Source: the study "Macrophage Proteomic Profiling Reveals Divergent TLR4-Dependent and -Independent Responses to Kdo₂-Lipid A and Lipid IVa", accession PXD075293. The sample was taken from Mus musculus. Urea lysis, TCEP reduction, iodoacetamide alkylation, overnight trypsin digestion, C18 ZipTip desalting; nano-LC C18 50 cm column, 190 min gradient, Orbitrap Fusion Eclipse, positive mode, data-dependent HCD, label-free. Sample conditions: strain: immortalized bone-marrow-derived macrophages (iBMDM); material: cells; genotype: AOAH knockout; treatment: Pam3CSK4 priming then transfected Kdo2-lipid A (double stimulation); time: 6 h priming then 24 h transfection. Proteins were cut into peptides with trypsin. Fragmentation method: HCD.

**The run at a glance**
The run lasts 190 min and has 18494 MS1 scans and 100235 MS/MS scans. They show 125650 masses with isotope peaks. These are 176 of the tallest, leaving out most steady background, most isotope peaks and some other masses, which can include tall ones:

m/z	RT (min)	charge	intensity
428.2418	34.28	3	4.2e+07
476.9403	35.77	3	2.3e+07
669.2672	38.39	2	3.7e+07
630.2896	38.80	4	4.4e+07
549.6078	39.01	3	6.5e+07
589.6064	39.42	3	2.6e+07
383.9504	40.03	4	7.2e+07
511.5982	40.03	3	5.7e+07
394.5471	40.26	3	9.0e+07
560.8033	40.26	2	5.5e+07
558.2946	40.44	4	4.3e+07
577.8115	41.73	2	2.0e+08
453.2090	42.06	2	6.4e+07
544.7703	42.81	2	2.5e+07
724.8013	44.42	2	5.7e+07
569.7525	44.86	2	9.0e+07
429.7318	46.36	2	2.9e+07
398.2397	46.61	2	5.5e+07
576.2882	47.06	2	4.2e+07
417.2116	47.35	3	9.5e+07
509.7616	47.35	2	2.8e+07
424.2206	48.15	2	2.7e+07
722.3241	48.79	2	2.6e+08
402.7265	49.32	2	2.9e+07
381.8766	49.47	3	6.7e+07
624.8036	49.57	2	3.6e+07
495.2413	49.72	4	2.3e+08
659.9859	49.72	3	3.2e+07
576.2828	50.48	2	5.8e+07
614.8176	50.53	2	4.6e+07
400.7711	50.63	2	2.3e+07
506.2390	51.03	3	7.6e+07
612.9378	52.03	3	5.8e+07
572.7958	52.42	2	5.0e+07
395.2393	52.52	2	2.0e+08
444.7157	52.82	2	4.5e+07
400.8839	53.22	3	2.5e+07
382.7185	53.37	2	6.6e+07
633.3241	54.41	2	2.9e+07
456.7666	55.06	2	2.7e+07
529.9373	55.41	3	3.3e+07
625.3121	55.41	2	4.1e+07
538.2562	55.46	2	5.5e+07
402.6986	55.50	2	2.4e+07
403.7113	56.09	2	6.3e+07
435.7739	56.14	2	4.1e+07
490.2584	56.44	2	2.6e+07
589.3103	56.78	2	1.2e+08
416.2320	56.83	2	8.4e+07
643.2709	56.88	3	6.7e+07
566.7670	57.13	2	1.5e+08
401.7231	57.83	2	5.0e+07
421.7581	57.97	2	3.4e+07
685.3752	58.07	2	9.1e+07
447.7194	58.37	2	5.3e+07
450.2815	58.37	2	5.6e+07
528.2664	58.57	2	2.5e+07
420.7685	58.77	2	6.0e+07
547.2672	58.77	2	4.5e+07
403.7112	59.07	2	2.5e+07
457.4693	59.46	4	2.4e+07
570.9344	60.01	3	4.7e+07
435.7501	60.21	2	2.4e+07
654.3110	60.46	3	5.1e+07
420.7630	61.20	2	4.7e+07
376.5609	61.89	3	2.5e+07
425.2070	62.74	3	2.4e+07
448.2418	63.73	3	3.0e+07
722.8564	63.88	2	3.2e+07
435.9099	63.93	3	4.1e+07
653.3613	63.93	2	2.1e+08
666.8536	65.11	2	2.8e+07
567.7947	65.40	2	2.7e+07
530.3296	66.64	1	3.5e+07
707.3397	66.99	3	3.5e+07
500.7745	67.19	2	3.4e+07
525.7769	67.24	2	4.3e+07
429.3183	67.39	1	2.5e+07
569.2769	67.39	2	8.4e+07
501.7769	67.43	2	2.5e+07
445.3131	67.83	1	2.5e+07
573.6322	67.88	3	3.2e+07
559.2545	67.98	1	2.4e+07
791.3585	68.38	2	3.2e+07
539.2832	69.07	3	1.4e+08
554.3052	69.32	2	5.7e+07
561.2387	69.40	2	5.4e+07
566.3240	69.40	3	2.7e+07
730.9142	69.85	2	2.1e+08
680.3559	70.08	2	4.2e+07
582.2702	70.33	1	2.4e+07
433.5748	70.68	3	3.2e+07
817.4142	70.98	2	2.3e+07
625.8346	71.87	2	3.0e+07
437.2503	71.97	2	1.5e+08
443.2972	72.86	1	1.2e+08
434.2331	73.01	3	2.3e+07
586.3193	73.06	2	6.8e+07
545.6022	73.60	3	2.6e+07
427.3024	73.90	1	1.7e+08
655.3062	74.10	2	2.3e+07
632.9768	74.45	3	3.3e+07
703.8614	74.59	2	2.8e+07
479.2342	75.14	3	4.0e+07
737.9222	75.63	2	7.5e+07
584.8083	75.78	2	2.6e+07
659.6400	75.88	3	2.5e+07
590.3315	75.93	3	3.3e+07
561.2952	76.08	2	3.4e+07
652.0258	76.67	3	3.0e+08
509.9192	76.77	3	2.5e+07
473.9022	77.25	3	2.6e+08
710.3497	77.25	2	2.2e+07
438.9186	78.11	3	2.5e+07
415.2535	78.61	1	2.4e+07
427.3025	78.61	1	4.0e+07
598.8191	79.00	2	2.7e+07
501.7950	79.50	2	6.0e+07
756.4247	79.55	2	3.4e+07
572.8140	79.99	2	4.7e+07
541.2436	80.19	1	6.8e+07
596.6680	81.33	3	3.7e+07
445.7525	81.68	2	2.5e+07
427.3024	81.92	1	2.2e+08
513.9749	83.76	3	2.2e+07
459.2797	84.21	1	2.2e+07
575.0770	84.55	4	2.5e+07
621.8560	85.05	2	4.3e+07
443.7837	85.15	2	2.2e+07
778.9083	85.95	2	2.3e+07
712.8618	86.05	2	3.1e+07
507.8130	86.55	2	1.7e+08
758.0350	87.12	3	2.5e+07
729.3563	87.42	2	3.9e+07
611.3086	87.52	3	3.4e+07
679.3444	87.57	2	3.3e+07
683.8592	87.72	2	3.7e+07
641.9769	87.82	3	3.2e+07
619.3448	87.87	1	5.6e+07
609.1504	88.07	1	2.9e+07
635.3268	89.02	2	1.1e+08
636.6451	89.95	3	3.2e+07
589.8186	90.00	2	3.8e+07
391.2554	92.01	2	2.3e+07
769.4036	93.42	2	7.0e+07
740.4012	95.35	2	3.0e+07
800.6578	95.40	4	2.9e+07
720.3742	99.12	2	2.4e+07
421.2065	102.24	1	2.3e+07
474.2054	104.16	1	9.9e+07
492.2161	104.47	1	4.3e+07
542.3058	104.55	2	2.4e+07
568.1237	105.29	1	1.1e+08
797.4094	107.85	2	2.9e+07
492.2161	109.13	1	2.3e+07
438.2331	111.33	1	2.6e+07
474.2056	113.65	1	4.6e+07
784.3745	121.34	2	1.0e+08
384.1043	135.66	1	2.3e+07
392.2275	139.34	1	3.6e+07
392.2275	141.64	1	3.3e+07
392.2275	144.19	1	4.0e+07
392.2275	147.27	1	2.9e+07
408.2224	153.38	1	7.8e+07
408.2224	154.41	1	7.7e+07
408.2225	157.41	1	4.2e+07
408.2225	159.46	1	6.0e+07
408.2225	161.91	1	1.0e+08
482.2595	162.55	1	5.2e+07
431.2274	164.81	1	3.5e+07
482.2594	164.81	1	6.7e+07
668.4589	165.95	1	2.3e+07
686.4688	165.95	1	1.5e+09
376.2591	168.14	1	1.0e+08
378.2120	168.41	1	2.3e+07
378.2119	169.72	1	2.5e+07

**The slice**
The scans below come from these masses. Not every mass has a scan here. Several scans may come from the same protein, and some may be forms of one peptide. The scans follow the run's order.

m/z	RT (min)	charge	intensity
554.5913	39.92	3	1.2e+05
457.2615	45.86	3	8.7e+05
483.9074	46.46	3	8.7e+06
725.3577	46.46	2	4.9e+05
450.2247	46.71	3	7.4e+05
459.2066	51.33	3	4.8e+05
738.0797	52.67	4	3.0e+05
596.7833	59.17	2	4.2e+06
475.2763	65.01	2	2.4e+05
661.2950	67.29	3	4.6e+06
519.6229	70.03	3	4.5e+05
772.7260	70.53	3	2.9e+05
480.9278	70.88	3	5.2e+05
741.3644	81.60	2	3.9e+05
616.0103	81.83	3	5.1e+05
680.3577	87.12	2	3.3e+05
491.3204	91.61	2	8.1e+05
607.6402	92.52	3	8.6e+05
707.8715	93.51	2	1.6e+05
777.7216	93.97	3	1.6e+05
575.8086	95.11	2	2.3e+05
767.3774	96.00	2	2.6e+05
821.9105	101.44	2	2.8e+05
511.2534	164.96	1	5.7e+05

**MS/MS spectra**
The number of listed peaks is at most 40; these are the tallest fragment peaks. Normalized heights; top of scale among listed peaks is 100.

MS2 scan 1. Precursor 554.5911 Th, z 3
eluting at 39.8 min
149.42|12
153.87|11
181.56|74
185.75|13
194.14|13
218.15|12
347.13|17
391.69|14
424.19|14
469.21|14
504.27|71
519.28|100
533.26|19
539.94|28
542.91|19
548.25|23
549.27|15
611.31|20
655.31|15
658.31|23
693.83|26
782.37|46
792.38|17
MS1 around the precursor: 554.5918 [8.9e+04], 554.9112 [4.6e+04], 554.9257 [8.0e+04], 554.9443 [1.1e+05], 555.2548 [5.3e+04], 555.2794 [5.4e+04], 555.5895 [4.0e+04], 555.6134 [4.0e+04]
Peaks accounted for: 782.37 [y7], 391.69 [y7++], 658.31 [y11++], 693.83 [y12++], 347.13 [b3], 469.21 [internal YPAH]
Top hit: M[Oxidation]QALEQYPAHENSK
Est. probability: 60%
Lower-ranked matches: none of these 40%

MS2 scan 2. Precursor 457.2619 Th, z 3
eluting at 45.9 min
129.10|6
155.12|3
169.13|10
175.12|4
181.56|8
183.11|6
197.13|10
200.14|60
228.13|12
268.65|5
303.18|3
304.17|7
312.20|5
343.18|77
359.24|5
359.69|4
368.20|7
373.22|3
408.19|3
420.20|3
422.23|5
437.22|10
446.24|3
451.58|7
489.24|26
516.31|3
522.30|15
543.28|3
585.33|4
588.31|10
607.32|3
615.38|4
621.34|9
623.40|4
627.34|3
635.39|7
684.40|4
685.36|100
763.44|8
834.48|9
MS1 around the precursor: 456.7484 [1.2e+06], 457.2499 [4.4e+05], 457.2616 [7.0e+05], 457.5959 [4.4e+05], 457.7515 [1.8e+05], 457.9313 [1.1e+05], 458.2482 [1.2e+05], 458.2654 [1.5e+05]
Peaks accounted for: 175.12 [y1], 359.24 [y3], 522.30 [y4], 635.39 [y5], 763.44 [y6], 834.48 [y7], 621.34 [y12++], 437.22 [b5], 268.65 [b6++], 304.17 [b7++], 368.20 [b8++], 420.20 [b5-NH3], 359.69 [b8-NH3++], 451.58 [precursor-NH3+++]
Top hit: KGGGHVAQIYAIR
Est. probability: 99%
Lower-ranked matches: none

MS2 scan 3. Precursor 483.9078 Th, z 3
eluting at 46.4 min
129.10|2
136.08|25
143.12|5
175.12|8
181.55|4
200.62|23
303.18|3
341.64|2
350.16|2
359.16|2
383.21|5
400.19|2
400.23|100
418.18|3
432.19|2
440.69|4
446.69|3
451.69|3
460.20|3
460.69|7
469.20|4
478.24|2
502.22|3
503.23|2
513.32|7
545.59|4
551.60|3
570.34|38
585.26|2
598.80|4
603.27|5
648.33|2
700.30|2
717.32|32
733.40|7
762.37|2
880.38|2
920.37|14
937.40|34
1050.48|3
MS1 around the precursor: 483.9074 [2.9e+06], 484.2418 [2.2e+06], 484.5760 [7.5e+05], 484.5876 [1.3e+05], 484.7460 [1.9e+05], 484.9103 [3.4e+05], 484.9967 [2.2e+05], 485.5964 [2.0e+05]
Peaks accounted for: 175.12 [y1], 303.18 [y2], 400.23 [y3], 200.62 [y3++], 513.32 [y4], 570.34 [y5], 733.40 [y6], 502.22 [b4], 603.27 [b5], 717.32 [b6], 359.16 [b6++], 880.38 [b7], 440.69 [b7++], 937.40 [b8], 469.20 [b8++], 1050.48 [b9], 383.21 [y3-NH3], 585.26 [b5-H2O], 700.30 [b6-NH3], 350.16 [b6-H2O++], 920.37 [b8-NH3], 460.20 [b8-H2O++], 460.69 [b8-NH3++], 478.24 [precursor-NH3+++], 136.08 [Y immonium]
Top hit: TRDETNYGIPQR
Est. probability: 99%
Lower-ranked matches: none

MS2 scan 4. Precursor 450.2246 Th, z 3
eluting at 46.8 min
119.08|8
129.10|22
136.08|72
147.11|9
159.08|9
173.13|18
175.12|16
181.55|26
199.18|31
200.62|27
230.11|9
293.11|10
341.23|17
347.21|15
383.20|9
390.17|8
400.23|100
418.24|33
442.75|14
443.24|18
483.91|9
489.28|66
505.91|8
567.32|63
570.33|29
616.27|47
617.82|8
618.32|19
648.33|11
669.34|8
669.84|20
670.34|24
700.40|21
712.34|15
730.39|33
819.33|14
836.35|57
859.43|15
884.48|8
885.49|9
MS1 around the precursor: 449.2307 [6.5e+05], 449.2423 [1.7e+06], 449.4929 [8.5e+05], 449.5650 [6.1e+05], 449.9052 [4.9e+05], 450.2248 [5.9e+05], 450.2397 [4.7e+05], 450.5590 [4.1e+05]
Compared with scan 3, the neutral mass is about 101.05 Da lighter. Recurring here: scan 3's y1, y3, y3++ and y5. Moved by the same mass: that scan's b6 to 616.27 (b5 here), b8 to 836.35 (b7 here).
Peaks accounted for: 175.12 [y1], 400.23 [y3], 200.62 [y3++], 570.33 [y5], 616.27 [b5], 836.35 [b7], 383.20 [y3-NH3], 819.33 [b7-NH3], 136.08 [Y immonium]
Top hit: RDETNYGIPQR
Est. probability: 99%
Lower-ranked matches: none

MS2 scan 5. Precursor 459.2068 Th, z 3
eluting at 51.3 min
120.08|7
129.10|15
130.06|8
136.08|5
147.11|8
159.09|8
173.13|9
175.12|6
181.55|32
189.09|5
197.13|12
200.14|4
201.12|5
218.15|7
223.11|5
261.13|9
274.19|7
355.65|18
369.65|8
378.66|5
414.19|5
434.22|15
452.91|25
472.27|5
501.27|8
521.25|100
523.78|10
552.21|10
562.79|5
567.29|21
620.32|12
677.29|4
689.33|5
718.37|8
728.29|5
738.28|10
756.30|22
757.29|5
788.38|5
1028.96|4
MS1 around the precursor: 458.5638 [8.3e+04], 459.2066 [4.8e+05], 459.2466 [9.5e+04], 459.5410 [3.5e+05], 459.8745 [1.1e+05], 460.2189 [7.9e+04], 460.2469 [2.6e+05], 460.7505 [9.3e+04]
Peaks accounted for: 175.12 [y1], 274.19 [y2], 434.22 [y3], 521.25 [y4], 261.13 [y4++], 620.32 [y5], 756.30 [b6], 378.66 [b6++], 788.38 [y6-H2O], 552.21 [b5-H2O], 738.28 [b6-H2O], 369.65 [b6-H2O++], 189.09 [a2], 728.29 [a6], 159.09 [W immonium]
Top hit: ESHSEWVSC[Carbamidomethyl]VR
Est. probability: 99%
Lower-ranked matches: none

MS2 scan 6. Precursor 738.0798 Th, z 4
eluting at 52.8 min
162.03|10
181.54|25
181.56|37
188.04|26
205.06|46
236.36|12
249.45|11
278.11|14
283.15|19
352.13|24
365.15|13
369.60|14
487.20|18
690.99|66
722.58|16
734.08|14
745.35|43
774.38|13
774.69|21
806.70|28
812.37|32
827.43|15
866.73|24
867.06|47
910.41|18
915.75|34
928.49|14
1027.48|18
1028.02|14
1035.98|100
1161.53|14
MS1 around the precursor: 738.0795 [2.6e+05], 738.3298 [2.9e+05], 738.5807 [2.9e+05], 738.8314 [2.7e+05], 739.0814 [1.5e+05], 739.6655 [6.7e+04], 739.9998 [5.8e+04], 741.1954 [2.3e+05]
Peaks accounted for: 827.43 [y7], 928.49 [y8], 1035.98 [y19++], 690.99 [y19+++], 745.35 [y20+++], 812.37 [y22+++], 866.73 [y23+++], 915.75 [y24+++], 205.06 [b2], 352.13 [b3], 1027.48 [y19-NH3++], 278.11 [internal YN], 365.15 [internal YNS], 867.06 [y23+++ iso1]
Top hit: GM[Oxidation]FYNSYPQQDGKSDGTETSTNLHQK
Est. probability: 90%
Lower-ranked matches: none

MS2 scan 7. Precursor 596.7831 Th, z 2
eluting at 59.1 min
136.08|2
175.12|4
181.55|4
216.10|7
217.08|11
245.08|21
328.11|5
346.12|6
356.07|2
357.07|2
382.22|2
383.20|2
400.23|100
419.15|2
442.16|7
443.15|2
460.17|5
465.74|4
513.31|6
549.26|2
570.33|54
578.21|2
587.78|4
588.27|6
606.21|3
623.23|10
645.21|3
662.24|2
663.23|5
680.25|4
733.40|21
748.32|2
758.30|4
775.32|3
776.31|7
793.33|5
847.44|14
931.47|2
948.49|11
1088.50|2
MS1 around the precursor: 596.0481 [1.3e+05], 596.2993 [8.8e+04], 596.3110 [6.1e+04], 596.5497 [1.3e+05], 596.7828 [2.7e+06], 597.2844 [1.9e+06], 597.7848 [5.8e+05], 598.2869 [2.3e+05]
Relative to scan 4, this peptide measures about 156.10 Da lighter. Shared peaks include scan 4's y1, y3 and y5. Moved by the same mass: that scan's b5 to 460.17 (b4 here), b7 to 680.25 (b6 here).
Peaks accounted for: 175.12 [y1], 400.23 [y3], 513.31 [y4], 570.33 [y5], 733.40 [y6], 847.44 [y7], 948.49 [y8], 245.08 [b2], 346.12 [b3], 460.17 [b4], 623.23 [b5], 680.25 [b6], 793.33 [b7], 382.22 [y3-H2O], 383.20 [y3-NH3], 931.47 [y8-NH3], 465.74 [y8-H2O++], 328.11 [b3-H2O], 442.16 [b4-H2O], 606.21 [b5-NH3], 662.24 [b6-H2O], 663.23 [b6-NH3], 775.32 [b7-H2O], 776.31 [b7-NH3], 217.08 [a2], 587.78 [precursor-H2O++], 216.10 [internal TN], 136.08 [Y immonium], 588.27 [precursor-H2O++ iso1]
Top hit: DETNYGIPQR
Est. probability: 99%
Lower-ranked matches: none

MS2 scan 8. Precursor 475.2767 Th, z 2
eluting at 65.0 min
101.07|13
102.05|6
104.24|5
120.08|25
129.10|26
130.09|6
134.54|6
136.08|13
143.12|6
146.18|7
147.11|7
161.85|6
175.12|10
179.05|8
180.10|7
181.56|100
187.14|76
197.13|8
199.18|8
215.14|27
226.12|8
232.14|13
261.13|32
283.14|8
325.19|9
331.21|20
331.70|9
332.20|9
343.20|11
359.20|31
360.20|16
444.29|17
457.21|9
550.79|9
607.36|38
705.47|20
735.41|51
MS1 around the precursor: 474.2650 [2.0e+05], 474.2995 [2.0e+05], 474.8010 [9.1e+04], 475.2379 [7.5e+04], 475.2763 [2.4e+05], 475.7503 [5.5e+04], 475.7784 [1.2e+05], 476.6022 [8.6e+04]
Peaks accounted for: 175.12 [y1], 232.14 [y2], 331.21 [y3], 444.29 [y4], 607.36 [y5], 735.41 [y6], 215.14 [b2], 343.20 [b3], 197.13 [b2-H2O], 325.19 [b3-H2O], 187.14 [a2], 101.07 [Q immonium], 136.08 [Y immonium]
Top hit: TLQYIVGR
Est. probability: 99%
Lower-ranked matches: none

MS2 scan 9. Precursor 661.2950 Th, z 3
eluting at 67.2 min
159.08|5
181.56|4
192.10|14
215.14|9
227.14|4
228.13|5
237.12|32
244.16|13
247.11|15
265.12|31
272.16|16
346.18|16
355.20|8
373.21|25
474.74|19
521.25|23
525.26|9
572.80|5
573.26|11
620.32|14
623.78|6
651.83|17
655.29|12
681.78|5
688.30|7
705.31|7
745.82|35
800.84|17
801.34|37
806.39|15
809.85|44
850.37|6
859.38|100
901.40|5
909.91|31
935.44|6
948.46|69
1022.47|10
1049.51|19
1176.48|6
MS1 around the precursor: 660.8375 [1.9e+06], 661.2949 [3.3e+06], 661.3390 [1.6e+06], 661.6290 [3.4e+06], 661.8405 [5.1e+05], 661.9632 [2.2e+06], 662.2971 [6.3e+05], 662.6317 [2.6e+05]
Against scan 5, the neutral mass is about 606.26 Da heavier. Recurring here: that scan's y4 and y5. Moved by the same mass, divided by the ion's charge: scan 5's b6++ to 681.78 (b11++ here).
Peaks accounted for: 521.25 [y4], 620.32 [y5], 806.39 [y6], 935.44 [y7], 1022.47 [y8], 623.78 [y10++], 688.30 [y11++], 745.82 [y12++], 809.85 [y13++], 859.38 [y14++], 909.91 [y15++], 265.12 [b2], 1176.48 [b10], 681.78 [b11++], 800.84 [y13-H2O++], 801.34 [y13-NH3++], 850.37 [y14-H2O++], 247.11 [b2-H2O], 346.18 [b3-H2O], 237.12 [a2], 655.29 [precursor-H2O+++], 228.13 [internal VQ]
Top hit: YTVQDESHSEWVSC[Carbamidomethyl]VR
Est. probability: 99%
Lower-ranked matches: none

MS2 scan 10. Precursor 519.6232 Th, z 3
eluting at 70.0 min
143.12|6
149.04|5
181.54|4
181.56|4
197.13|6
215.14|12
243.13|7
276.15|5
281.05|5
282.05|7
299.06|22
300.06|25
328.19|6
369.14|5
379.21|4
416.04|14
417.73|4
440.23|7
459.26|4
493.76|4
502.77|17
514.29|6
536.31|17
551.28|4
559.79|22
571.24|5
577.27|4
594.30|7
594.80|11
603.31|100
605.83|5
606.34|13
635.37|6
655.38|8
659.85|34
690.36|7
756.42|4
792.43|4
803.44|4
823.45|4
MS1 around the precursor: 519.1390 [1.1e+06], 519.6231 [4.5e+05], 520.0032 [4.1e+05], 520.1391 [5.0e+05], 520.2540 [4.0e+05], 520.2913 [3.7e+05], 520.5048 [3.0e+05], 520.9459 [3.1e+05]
Peaks accounted for: 379.21 [y3], 606.34 [y5], 792.43 [y7], 417.73 [b8-H2O++]
Top hit: [Carbamidomethyl]-PSKGPLQSVQVFGR
Est. probability: 30%
Lower-ranked matches: PSK[Carbamidomethyl]GPLQSVQVFGR 5%; none of these 65%
Too few site-determining ions to place the modification firmly.

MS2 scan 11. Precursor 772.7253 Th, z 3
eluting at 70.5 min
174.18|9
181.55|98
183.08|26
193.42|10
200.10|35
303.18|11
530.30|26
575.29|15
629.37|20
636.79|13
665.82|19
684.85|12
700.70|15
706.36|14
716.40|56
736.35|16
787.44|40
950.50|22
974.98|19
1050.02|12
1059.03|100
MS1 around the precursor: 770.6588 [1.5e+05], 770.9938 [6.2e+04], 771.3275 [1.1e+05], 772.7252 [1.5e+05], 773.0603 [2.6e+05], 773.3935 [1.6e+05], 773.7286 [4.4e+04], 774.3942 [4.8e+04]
Peaks accounted for: 303.18 [y2], 530.30 [y4], 629.37 [y5], 716.40 [y6], 787.44 [y7], 950.50 [y8], 974.98 [y17++], 1059.03 [y19++], 706.36 [y19+++], 200.10 [b2], 1050.02 [y19-H2O++], 183.08 [b2-NH3]
Top hit: AQPAPKPEPSFSEYASVQVQR
Est. probability: 90%
Lower-ranked matches: none

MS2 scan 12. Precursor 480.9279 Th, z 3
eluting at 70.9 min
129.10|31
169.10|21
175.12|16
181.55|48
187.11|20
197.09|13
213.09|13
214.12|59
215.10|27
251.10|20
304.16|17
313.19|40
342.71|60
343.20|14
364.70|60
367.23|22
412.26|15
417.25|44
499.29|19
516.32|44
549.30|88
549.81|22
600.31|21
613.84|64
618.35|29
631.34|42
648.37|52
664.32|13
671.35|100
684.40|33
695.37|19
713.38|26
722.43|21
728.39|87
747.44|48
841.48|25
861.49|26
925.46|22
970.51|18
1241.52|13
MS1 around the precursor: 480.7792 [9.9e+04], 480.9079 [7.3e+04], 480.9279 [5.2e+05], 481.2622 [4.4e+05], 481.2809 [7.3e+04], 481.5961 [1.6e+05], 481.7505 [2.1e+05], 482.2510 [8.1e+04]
Peaks accounted for: 175.12 [y1], 304.16 [y2], 417.25 [y3], 516.32 [y4], 631.34 [y5], 728.39 [y6], 364.70 [y6++], 841.48 [y7], 970.51 [y8], 549.81 [y9++], 613.84 [y11++], 671.35 [y12++], 215.10 [b2], 600.31 [b6], 713.38 [b7], 925.46 [b9], 499.29 [y4-NH3], 197.09 [b2-H2O], 695.37 [b7-H2O], 187.11 [a2], 213.09 [internal PD]
Top hit: VDGAKELPDVLER
Est. probability: 99%
Lower-ranked matches: none

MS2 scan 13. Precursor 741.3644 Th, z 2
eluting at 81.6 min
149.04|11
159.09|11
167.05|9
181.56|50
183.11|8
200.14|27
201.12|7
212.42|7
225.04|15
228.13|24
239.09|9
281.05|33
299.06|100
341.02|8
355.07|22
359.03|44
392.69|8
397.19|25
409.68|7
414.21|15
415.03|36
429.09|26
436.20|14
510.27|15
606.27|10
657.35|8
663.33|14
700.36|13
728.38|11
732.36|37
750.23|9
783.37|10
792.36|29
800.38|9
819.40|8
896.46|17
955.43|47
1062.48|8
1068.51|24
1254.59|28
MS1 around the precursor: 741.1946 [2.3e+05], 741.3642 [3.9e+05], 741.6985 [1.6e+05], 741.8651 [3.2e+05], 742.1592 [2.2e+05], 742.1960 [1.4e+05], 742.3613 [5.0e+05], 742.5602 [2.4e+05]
Peaks accounted for: 436.20 [y3], 663.33 [y5], 792.36 [y6], 955.43 [y7], 1068.51 [y8], 1254.59 [y9], 228.13 [b2], 414.21 [b3], 819.40 [b6], 397.19 [b3-NH3], 510.27 [b4-NH3], 200.14 [a2], 732.36 [precursor-H2O++], 159.09 [W immonium]
Top hit: QVWLYEQVNM[Oxidation]R
Est. probability: 99%
Lower-ranked matches: none

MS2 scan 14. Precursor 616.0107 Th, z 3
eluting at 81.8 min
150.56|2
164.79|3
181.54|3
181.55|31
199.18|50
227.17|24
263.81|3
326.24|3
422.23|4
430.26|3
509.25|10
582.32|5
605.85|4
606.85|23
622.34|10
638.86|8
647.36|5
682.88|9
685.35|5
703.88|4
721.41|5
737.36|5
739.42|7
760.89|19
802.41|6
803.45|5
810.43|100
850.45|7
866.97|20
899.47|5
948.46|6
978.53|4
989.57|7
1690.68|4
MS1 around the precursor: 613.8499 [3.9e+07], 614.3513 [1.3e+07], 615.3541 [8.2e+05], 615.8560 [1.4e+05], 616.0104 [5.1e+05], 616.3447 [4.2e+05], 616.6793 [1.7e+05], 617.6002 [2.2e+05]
Peaks accounted for: 422.23 [y4], 509.25 [y5], 622.34 [y6], 721.41 [y7], 850.45 [y8], 582.32 [y10++], 638.86 [y11++], 760.89 [y13++], 810.43 [y14++], 866.97 [y15++], 227.17 [b2], 326.24 [b3], 199.18 [a2]
Top hit: IIVDELK[Carbamidomethyl]QEVISTSSK
Est. probability: 70%
Lower-ranked matches: none of these 30%

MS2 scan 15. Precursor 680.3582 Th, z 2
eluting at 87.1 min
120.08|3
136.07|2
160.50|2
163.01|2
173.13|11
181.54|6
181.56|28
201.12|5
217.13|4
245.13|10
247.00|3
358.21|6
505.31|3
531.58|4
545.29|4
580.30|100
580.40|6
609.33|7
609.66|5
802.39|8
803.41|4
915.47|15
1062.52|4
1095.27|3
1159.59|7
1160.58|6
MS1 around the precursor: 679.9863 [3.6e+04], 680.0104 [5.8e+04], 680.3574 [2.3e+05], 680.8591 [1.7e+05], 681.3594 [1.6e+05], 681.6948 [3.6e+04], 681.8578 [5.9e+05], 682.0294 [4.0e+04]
Peaks accounted for: 545.29 [y4], 802.39 [y6], 915.47 [y7], 1062.52 [y8], 1159.59 [y9], 580.30 [y9++], 201.12 [b2], 173.13 [a2], 217.13 [internal PF-CO], 245.13 [internal PF], 358.21 [internal PFL], 120.08 [F immonium]
Top hit: TVPFLEQC[Carbamidomethyl]PIR
Est. probability: 99%
Lower-ranked matches: none

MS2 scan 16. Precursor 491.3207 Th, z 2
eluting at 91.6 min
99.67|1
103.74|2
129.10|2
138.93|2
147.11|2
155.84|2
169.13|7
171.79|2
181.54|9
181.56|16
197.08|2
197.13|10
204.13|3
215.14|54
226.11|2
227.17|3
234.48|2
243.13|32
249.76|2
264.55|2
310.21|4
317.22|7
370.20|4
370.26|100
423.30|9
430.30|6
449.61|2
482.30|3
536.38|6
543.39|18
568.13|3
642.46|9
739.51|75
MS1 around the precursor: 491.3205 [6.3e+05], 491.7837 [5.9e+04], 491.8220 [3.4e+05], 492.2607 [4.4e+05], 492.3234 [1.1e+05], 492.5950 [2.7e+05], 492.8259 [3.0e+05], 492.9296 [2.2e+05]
Peaks accounted for: 147.11 [y1], 204.13 [y2], 317.22 [y3], 430.30 [y4], 543.39 [y5], 642.46 [y6], 739.51 [y7], 370.26 [y7++], 243.13 [b2], 129.10 [y1-H2O], 215.14 [a2], 169.13 [internal PV-CO], 197.13 [internal PV], 227.17 [internal LL], 310.21 [internal PVL], 423.30 [internal PVLL], 536.38 [internal PVLLL]
Top hit: LEPVLLLGK
Est. probability: 99%
Lower-ranked matches: none

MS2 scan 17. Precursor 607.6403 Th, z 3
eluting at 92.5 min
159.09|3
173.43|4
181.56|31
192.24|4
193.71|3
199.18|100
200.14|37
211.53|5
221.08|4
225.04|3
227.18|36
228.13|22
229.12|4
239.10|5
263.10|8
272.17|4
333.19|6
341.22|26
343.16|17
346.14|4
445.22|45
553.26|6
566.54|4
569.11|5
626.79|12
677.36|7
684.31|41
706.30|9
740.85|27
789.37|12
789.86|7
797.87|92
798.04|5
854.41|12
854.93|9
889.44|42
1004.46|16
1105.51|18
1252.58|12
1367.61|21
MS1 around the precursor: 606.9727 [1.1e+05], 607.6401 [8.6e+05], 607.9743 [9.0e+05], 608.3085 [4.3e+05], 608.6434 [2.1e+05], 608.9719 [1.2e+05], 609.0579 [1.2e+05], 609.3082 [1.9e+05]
Peaks accounted for: 333.19 [y2], 677.36 [y5], 889.44 [y7], 445.22 [y7++], 1004.46 [y8], 1105.51 [y9], 553.26 [y9++], 1252.58 [y10], 626.79 [y10++], 1367.61 [y11], 684.31 [y11++], 740.85 [y12++], 797.87 [y13++], 854.41 [y14++], 227.18 [b2], 341.22 [b3], 199.18 [a2], 200.14 [internal IN-CO], 228.13 [internal IN], 229.12 [internal ID], 263.10 [internal DF], 343.16 [internal NID], 159.09 [W immonium]
Top hit: LINIDFTDPDESKWK
Est. probability: 99%
Lower-ranked matches: none

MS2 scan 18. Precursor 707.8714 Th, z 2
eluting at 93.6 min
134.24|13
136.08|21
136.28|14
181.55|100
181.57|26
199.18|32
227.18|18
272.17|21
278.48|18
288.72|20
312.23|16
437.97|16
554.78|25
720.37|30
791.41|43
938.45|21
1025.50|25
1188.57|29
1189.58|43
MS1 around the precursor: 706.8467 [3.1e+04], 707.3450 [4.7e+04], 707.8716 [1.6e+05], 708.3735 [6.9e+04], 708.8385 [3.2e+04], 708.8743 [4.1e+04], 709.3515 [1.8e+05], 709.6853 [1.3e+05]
Peaks accounted for: 272.17 [y2], 720.37 [y6], 791.41 [y7], 1025.50 [y9], 1188.57 [y10], 227.18 [b2], 199.18 [a2], 136.08 [Y immonium]
Top hit: LIYSFAGEYVPR
Est. probability: 90%
Lower-ranked matches: none

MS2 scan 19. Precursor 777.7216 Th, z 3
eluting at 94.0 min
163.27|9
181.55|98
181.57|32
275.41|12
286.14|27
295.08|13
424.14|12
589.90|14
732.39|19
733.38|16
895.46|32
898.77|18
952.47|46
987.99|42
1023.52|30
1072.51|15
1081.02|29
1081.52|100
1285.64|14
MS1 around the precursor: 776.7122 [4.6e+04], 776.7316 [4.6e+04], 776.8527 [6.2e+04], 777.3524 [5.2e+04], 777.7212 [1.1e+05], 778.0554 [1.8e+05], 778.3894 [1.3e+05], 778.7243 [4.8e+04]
Peaks accounted for: 732.39 [y7], 895.46 [y8], 952.47 [y16++], 987.99 [y17++], 1023.52 [y18++], 1081.02 [y19++], 286.14 [b3], 1072.51 [y19-NH3++]
Top hit: GIDAADYQTIQIFYPSKDGTK
Est. probability: 90%
Lower-ranked matches: none

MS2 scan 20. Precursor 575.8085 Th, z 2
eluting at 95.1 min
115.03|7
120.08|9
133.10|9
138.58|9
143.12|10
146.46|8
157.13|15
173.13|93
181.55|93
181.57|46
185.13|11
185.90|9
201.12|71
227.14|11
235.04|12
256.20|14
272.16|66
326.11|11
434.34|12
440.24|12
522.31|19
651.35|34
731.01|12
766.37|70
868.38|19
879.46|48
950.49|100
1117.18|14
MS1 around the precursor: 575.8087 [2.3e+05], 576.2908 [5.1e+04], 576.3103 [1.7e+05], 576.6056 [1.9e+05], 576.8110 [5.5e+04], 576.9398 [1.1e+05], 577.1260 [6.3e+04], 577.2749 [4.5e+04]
Peaks accounted for: 522.31 [y4], 651.35 [y5], 766.37 [y6], 879.46 [y7], 440.24 [y7++], 950.49 [y8], 201.12 [b2], 272.16 [b3], 173.13 [a2], 157.13 [internal LA-CO], 185.13 [internal LA], 120.08 [F immonium]
Top hit: SLALDESLFR
Est. probability: 99%
Lower-ranked matches: none

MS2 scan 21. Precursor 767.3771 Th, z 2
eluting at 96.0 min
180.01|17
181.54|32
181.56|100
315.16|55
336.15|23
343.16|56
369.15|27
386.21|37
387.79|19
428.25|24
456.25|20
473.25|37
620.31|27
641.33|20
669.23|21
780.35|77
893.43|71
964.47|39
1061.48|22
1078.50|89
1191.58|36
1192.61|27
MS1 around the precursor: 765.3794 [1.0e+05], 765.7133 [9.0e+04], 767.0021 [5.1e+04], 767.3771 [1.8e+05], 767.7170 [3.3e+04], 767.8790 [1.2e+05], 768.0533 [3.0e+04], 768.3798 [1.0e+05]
Peaks accounted for: 386.21 [y3], 473.25 [y4], 620.31 [y5], 780.35 [y6], 893.43 [y7], 964.47 [y8], 1078.50 [y9], 343.16 [b4], 456.25 [b5], 641.33 [b7], 1061.48 [y9-NH3], 315.16 [a4], 428.25 [a5]
Top hit: GGDIINALC[Carbamidomethyl]FSPNR
Est. probability: 99%
Lower-ranked matches: none

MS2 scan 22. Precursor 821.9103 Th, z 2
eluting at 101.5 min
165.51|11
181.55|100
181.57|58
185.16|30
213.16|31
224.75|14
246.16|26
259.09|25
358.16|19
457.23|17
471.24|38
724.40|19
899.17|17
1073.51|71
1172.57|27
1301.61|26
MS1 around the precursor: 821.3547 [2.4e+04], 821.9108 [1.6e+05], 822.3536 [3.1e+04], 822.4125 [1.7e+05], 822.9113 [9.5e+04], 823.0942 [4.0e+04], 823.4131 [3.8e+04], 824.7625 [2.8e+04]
Peaks accounted for: 246.16 [y2], 724.40 [y6], 1073.51 [y9], 1172.57 [y10], 1301.61 [y11], 213.16 [b2], 471.24 [b4], 185.16 [a2], 259.09 [internal EE]
Top hit: VIEEVSDM[Oxidation]FAFIAR
Est. probability: 90%
Lower-ranked matches: none

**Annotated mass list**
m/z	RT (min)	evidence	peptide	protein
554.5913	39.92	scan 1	M[Oxidation]QALEQYPAHENSK (uncertain)	Rnmt, if the peptide is right
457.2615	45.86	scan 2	KGGGHVAQIYAIR	Rps16
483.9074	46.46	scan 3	TRDETNYGIPQR	Rack1
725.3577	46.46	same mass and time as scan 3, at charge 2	TRDETNYGIPQR	Rack1
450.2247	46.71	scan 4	RDETNYGIPQR	Rack1
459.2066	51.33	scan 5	ESHSEWVSC[Carbamidomethyl]VR	Rack1
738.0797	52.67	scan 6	GM[Oxidation]FYNSYPQQDGKSDGTETSTNLHQK	Prep
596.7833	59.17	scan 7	DETNYGIPQR	Rack1
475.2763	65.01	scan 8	TLQYIVGR	Prep
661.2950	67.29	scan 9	YTVQDESHSEWVSC[Carbamidomethyl]VR	Rack1
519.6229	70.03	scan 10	[Carbamidomethyl]-PSKGPLQSVQVFGR (only a guess)	Rps16, if the peptide is right
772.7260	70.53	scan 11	AQPAPKPEPSFSEYASVQVQR	Sirpa
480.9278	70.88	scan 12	VDGAKELPDVLER	Prep
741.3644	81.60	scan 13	QVWLYEQVNM[Oxidation]R	Snrpe
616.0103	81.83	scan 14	IIVDELK[Carbamidomethyl]QEVISTSSK (uncertain)	Rack1, if the peptide is right
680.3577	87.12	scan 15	TVPFLEQC[Carbamidomethyl]PIR	Prep
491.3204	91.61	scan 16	LEPVLLLGK	Rps16
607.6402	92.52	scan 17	LINIDFTDPDESKWK	Prep
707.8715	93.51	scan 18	LIYSFAGEYVPR	Sirpa
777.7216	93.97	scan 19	GIDAADYQTIQIFYPSKDGTK	Prep
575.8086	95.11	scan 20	SLALDESLFR	Pabpn1
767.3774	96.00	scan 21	GGDIINALC[Carbamidomethyl]FSPNR	Rack1
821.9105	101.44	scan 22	VIEEVSDM[Oxidation]FAFIAR	Prep
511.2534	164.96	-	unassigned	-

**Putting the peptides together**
- Scans 2 and 16: 2 peptides of Small ribosomal subunit protein uS9 (Rps16, P14131). These scans cover residues 52-60 and 73-85 of its 146 residues. Scan 10 may belong here too.
- Scans 3, 4, 5, 7, 9 and 21: 6 peptides of Small ribosomal subunit protein RACK1 (Rack1, P68040). These scans cover residues 46-57, 140-155 and 232-245 of its 317 residues. Scan 14 may belong here too.
- Scans 6, 8, 12, 15, 17, 19 and 22: 7 peptides of Prolyl endopeptidase (Prep, Q9QUR6). These scans cover residues 50-60, 158-170, 184-209, 313-327, 429-449, 655-662 and 689-702 of its 710 residues.
- Scans 11 and 18: 2 peptides of Tyrosine-protein phosphatase non-receptor type substrate 1 (Sirpa, P97797). These scans cover residues 78-89 and 492-512 of its 513 residues.